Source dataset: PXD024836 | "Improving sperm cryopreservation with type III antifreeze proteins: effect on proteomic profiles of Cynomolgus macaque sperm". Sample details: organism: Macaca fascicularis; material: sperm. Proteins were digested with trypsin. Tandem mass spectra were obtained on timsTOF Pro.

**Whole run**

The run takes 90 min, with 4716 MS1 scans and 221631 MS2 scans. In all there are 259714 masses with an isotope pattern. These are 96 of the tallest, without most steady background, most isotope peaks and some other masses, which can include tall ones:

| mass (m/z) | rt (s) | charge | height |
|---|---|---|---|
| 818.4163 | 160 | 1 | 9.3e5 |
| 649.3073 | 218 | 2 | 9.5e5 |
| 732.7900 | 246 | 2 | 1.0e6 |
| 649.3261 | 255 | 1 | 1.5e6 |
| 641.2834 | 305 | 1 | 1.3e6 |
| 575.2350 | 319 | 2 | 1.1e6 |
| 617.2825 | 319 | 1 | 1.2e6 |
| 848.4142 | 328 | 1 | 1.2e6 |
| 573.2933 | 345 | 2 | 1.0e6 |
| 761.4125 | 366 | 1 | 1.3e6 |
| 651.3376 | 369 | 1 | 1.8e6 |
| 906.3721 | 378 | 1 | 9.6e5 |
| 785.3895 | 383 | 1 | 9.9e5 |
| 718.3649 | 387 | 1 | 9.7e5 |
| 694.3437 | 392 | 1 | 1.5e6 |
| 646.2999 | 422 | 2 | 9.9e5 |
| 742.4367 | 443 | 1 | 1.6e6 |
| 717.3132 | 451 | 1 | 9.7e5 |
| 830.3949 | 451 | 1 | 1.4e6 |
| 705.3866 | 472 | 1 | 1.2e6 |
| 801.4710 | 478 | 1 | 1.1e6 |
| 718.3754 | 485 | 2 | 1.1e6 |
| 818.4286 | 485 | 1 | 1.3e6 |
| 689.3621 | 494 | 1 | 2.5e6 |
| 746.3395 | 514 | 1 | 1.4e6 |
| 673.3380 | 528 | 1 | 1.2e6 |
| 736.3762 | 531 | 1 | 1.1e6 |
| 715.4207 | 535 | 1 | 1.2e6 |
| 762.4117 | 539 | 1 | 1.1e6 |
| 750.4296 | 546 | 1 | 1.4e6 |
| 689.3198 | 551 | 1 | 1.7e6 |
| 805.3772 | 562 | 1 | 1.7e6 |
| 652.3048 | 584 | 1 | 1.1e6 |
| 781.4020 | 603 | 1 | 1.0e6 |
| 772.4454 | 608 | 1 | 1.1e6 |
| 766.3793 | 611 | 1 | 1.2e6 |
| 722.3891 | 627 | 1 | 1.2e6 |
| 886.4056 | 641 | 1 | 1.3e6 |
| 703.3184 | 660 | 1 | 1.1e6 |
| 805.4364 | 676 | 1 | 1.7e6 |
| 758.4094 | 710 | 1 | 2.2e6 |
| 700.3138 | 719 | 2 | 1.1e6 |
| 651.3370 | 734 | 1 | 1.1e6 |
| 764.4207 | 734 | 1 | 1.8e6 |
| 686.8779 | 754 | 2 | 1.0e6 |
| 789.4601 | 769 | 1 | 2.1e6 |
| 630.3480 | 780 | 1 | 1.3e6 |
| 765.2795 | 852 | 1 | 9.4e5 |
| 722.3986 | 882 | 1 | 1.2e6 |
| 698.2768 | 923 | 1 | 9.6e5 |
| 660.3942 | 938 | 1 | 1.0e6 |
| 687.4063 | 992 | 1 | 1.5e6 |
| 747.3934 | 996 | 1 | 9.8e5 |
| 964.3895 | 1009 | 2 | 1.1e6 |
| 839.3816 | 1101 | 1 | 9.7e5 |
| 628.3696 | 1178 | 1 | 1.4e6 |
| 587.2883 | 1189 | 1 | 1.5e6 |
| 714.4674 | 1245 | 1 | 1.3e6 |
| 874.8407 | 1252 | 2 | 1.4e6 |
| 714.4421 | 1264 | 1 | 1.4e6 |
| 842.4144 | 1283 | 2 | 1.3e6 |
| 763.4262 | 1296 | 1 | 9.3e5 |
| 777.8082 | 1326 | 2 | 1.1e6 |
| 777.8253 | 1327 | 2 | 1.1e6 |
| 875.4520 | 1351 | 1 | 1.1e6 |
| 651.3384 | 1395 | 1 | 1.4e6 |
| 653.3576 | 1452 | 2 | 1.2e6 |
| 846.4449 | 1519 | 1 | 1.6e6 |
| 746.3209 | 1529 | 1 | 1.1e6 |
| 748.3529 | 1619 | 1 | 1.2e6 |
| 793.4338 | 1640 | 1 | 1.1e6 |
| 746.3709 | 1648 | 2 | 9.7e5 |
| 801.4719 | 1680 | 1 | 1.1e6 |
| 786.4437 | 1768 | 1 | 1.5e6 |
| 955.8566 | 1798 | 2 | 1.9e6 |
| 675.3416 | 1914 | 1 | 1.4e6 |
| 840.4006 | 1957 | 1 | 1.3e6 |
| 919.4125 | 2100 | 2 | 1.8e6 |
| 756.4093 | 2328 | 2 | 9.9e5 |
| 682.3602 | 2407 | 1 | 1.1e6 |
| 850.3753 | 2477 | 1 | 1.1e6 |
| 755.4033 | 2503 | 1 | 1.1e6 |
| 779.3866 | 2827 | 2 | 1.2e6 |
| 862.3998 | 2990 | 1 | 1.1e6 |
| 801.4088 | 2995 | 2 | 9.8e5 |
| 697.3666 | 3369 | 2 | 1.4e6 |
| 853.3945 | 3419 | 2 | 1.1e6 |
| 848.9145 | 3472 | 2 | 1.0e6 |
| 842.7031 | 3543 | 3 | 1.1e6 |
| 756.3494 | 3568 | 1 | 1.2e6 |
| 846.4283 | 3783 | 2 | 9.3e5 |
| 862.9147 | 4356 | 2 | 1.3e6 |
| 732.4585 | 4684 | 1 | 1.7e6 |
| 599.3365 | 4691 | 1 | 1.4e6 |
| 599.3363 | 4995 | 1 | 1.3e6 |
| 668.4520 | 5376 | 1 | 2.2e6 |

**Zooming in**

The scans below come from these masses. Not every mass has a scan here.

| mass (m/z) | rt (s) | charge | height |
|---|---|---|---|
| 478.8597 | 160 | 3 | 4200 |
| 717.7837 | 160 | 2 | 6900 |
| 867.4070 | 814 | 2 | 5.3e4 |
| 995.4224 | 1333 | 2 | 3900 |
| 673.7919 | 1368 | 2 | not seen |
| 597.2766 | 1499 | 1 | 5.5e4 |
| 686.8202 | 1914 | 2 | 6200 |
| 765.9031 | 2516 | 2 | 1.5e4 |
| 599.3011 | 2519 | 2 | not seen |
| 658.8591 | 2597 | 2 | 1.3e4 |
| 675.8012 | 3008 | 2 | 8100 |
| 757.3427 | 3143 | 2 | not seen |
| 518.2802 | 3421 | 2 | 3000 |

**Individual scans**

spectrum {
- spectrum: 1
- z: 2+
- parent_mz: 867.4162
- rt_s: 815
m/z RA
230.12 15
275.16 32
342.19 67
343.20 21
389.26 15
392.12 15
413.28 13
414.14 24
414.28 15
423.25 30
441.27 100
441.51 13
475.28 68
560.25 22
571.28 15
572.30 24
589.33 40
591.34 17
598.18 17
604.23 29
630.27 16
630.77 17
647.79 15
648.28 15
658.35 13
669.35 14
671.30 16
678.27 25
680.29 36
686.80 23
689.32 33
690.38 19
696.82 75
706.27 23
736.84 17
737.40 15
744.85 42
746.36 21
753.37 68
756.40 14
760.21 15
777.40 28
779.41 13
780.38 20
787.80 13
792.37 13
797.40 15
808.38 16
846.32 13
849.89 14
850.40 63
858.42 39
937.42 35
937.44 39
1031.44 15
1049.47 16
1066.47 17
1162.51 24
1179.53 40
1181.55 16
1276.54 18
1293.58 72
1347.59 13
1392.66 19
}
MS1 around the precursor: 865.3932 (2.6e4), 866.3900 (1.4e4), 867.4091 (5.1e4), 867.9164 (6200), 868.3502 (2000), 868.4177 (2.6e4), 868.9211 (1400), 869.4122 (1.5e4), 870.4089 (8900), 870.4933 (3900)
Identified fragments:
275.16 y2
475.28 y4
589.33 y5
690.38 y6
777.40 y7
937.44 y8
1179.53 y10
1293.58 y11
1392.66 y12
696.82 y12++
753.37 y13++
441.27 b4
669.35 b6
797.40 b7
572.30 y5-NH3
1162.51 y10-NH3
1276.54 y11-NH3
744.85 y13-NH3++
423.25 b4-H2O
779.41 b7-H2O
780.38 b7-NH3
413.28 a4
858.42 precursor-H2O++
First choice: EVIVNNQC[+57.0215]STNSLQK 0.99

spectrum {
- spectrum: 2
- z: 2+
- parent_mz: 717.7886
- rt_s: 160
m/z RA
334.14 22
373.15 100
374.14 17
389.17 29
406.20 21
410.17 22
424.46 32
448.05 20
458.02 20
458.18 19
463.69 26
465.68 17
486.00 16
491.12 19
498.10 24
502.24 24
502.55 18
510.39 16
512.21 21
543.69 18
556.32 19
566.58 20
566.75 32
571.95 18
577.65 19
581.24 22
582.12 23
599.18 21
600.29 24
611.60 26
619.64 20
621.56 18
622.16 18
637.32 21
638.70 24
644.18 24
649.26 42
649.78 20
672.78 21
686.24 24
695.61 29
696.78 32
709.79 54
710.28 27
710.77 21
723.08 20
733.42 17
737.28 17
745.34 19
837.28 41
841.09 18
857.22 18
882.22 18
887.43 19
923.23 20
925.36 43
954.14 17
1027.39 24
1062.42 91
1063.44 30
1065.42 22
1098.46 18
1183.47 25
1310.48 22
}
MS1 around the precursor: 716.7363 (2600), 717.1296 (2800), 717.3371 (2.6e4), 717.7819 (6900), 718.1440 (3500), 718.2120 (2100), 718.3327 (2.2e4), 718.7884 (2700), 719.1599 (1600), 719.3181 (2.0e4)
Identified fragments:
373.15 y3
1183.47 y9
649.26 y10++
389.17 b3
837.28 b6
1062.42 b8
First choice: HNHC[+57.0215]C[+57.0215]QPKPPC[+57.0215] 0.98

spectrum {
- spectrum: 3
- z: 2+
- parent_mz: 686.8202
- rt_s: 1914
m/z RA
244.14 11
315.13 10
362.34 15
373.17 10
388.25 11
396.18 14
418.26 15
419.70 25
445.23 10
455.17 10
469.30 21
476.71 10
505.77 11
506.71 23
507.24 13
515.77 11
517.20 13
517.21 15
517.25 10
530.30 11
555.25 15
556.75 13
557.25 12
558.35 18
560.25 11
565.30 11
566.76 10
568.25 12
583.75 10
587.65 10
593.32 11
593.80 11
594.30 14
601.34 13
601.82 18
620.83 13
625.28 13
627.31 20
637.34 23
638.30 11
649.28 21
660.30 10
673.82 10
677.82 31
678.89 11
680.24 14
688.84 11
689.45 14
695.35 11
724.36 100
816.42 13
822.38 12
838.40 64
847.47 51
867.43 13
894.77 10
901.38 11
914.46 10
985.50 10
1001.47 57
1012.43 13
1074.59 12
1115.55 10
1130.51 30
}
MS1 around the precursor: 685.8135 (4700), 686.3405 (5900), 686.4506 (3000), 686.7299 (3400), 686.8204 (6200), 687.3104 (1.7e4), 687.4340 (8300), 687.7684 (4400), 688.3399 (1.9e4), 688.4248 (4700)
Identified fragments:
627.31 y5
724.36 y6
838.40 y7
419.70 y7++
1001.47 y8
1130.51 y9
649.28 b5
1012.43 b8
506.71 b8++
244.14 y2-H2O
556.75 y9-H2O++
557.25 y9-NH3++
517.21 b4-H2O
677.82 precursor-H2O++
First choice: ELEYNPEHVSR 0.99

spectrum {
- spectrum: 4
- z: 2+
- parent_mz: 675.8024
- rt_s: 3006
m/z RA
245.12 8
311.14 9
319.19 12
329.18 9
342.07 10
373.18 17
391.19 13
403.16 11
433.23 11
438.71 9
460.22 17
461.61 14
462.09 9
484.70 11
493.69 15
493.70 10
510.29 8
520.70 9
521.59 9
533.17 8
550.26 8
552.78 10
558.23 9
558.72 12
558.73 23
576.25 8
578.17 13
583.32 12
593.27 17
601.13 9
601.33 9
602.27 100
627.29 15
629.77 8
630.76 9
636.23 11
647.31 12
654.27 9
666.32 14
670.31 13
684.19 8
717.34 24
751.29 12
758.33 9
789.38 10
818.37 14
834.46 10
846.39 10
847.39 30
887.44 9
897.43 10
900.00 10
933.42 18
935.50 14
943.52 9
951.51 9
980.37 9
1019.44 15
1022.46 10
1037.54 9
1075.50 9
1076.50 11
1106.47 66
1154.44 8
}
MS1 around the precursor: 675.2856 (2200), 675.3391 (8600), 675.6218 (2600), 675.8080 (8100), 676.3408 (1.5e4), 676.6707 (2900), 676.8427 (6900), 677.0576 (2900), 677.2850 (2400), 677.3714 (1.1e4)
Identified fragments:
319.19 y3
433.23 y4
601.33 y6
818.37 y8
1019.44 y11
1106.47 y12
602.27 y13++
245.12 b2
First choice: FPSSGGC[+57.0215]GPANTAK 0.90

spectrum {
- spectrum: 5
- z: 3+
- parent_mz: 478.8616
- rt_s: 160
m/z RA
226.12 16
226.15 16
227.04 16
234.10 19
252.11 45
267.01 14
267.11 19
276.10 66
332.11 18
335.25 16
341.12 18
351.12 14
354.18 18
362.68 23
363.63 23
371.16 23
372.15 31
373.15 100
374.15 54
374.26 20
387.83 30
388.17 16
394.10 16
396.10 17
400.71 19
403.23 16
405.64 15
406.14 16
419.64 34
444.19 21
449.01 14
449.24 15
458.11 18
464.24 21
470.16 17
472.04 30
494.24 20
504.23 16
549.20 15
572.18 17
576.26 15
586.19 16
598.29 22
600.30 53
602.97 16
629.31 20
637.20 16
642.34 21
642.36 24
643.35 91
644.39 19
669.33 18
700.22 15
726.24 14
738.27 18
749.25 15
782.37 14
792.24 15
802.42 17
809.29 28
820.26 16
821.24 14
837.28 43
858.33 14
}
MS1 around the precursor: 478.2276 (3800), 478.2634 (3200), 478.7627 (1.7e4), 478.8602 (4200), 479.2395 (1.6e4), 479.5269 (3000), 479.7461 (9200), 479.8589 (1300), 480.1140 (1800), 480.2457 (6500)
Identified fragments:
276.10 y2
373.15 y3
598.29 y5
252.11 b2
549.20 b4
837.28 b6
234.10 b2-H2O
371.16 b3-H2O
820.26 b6-NH3
809.29 a6
First choice: HNHC[+57.0215]C[+57.0215]QPKPPC[+57.0215] 0.98

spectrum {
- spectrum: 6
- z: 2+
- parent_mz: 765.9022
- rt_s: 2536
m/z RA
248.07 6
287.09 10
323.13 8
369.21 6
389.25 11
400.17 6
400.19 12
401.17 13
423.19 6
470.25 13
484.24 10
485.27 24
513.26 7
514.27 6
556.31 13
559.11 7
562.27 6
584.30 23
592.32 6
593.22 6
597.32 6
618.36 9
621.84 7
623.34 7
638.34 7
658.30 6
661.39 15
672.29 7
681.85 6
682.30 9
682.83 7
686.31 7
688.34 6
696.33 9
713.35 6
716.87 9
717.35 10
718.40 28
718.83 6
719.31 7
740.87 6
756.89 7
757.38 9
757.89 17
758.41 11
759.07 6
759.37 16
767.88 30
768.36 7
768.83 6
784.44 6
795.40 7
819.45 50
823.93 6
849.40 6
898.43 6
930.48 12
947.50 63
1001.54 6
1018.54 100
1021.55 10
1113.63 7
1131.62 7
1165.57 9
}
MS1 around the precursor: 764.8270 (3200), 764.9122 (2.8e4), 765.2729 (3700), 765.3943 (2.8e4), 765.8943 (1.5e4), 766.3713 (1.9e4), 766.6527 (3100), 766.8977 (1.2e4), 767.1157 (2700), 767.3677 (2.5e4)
Identified fragments:
389.25 y3
718.40 y6
819.45 y7
947.50 y8
1018.54 y9
1131.62 y10
623.34 y11++
400.17 b4
513.26 b5
584.30 b6
930.48 y8-NH3
485.27 a5
756.89 precursor-H2O++
757.38 precursor-NH3++
287.09 int DGN
First choice: IDGNIAQTTLDITR 0.99

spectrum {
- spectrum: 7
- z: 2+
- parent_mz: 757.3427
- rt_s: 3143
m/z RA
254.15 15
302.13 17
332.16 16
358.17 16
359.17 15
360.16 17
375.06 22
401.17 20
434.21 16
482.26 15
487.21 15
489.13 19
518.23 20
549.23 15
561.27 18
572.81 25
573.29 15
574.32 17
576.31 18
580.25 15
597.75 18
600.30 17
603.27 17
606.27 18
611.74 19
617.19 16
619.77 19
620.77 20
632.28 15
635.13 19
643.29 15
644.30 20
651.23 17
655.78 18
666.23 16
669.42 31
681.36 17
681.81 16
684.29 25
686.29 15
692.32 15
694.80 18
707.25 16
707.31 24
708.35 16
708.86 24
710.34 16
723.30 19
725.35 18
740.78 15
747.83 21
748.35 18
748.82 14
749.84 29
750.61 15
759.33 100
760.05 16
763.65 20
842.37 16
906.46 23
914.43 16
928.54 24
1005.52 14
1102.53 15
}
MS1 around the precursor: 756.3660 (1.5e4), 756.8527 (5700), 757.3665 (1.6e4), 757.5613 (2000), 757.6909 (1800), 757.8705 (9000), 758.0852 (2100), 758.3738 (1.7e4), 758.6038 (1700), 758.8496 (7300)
Identified fragments: nothing assigned
First choice: no peptide assigned

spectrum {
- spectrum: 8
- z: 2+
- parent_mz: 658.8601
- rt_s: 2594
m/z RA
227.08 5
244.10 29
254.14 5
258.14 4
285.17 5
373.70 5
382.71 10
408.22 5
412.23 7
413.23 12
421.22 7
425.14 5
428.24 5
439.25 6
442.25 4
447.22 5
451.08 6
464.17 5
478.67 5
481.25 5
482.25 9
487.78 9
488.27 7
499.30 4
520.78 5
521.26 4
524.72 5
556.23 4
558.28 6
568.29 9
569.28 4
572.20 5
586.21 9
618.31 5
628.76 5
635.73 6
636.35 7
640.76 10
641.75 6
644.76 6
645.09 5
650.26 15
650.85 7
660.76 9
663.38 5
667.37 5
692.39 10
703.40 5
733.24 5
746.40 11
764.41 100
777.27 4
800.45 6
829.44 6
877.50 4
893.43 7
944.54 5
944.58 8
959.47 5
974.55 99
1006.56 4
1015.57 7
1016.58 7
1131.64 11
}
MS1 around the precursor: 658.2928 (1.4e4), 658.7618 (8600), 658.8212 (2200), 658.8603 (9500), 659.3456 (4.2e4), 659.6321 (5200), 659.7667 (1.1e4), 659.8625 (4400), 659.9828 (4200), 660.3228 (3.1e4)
Identified fragments:
421.22 y3
568.29 y4
667.37 y5
764.41 y6
382.71 y6++
877.50 y7
439.25 y7++
974.55 y8
487.78 y8++
244.10 b2
1015.57 b9-H2O
481.25 int PVFH
521.26 int VFHH
618.31 int PVFHH
First choice: WGVPIPVFHHK 0.99

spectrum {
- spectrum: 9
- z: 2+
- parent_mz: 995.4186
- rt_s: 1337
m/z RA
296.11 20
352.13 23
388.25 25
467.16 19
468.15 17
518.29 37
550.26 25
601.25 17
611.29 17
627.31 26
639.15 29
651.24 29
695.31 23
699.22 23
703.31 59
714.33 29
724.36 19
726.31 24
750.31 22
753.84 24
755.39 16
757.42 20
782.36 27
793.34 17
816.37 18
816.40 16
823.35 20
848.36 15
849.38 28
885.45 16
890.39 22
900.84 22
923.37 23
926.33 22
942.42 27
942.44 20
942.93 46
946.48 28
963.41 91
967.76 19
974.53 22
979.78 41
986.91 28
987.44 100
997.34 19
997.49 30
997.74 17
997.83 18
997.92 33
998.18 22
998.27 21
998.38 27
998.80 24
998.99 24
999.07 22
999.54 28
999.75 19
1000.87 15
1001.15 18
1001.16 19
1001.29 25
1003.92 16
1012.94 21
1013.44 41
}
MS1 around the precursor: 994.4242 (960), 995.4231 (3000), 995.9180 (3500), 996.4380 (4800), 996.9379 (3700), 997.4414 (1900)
Identified fragments:
388.25 y3
755.39 y6
848.36 y14++
352.13 b3
467.16 b4
651.24 b6
753.84 y12-NH3++
986.91 precursor-NH3++
First choice: FM[+15.9949]GDPSYEYEHTELQK 0.90

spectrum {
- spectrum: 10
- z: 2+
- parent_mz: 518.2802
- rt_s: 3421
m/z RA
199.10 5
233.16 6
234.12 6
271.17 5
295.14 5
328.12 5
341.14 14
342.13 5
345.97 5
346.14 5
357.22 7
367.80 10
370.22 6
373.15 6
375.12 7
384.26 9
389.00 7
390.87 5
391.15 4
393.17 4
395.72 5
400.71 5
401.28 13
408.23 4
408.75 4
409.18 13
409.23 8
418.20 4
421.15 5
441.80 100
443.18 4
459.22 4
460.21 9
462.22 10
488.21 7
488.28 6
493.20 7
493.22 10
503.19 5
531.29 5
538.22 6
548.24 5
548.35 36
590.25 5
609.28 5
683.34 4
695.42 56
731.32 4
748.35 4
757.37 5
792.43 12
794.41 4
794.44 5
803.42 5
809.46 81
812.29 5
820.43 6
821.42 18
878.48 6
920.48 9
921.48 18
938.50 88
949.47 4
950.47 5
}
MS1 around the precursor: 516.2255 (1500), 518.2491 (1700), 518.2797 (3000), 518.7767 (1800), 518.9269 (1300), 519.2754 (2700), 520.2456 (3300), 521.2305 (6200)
Identified fragments:
401.28 y3
548.35 y4
695.42 y5
809.46 y6
938.50 y7
341.14 b3
488.21 b4
271.17 y2-NH3
384.26 y3-NH3
792.43 y6-NH3
920.48 y7-H2O
921.48 y7-NH3
460.21 a4
295.14 int FF
373.15 int ENF-H2O
391.15 int ENF
408.23 int FFL
409.18 int NFF
538.22 int ENFF
First choice: PENFFLLR 0.99

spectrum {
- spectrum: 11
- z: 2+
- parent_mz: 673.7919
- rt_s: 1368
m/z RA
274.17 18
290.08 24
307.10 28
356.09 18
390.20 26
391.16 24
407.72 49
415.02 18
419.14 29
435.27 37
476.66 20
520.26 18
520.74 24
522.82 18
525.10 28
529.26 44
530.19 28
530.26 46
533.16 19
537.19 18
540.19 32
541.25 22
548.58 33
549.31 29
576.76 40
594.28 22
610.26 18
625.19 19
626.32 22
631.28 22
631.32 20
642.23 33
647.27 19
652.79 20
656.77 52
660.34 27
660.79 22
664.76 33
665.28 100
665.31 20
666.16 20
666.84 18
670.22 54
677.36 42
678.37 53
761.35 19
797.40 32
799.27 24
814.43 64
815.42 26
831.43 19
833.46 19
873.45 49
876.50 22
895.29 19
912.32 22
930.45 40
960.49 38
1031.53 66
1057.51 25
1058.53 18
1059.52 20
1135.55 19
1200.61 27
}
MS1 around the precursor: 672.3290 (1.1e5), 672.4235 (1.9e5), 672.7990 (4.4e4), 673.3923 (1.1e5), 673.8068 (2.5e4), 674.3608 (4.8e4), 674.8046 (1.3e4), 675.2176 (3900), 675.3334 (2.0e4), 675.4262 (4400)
Identified fragments:
435.27 y3
549.31 y4
677.36 y5
814.43 y6
407.72 y6++
1057.51 y8
529.26 y8++
290.08 b2
533.16 b4
670.22 b5
912.32 b7
530.19 b8++
660.34 y5-NH3
797.40 y6-NH3
520.26 y8-H2O++
520.74 y8-NH3++
895.29 b7-NH3
665.28 precursor-NH3++
First choice: C[+57.0215]EQDHQNFLR 0.99

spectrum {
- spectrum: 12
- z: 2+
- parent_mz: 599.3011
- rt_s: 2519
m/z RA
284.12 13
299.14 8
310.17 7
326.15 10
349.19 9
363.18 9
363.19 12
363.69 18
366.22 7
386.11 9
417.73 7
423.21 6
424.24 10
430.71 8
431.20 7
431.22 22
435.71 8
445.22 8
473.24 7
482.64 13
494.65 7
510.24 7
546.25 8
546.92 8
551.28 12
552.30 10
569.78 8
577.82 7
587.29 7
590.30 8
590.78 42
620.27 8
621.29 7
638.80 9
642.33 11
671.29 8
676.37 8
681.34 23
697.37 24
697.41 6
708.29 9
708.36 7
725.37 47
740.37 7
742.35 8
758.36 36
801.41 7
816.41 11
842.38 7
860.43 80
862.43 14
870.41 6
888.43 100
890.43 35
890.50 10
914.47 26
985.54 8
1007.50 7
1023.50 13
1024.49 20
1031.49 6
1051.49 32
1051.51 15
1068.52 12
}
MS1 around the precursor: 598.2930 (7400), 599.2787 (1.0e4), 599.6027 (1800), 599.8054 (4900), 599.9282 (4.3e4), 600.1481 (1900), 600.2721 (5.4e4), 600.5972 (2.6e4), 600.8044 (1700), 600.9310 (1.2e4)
Identified fragments:
310.17 y2
473.24 y3
758.36 y6
914.47 y7
725.37 b6
363.19 b6++
888.43 b7
1051.49 b8
423.21 b3-NH3
870.41 b7-H2O
435.71 b7-H2O++
697.37 a6
860.43 a7
1023.50 a8
590.30 precursor-H2O++
590.78 precursor-NH3++
First choice: PWRPSTYYK 0.98

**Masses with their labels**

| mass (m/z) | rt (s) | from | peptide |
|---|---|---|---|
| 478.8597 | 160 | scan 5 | HNHC[+57.0215]C[+57.0215]QPKPPC[+57.0215] |
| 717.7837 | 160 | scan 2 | HNHC[+57.0215]C[+57.0215]QPKPPC[+57.0215] |
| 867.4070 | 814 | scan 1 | EVIVNNQC[+57.0215]STNSLQK |
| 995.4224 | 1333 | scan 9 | FM[+15.9949]GDPSYEYEHTELQK |
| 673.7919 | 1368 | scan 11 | C[+57.0215]EQDHQNFLR |
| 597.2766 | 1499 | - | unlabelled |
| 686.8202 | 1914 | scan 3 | ELEYNPEHVSR |
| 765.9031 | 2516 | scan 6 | IDGNIAQTTLDITR |
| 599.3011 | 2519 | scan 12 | PWRPSTYYK |
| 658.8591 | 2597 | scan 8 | WGVPIPVFHHK |
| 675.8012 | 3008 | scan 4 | FPSSGGC[+57.0215]GPANTAK |
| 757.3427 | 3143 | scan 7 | unlabelled |
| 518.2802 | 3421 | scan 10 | PENFFLLR |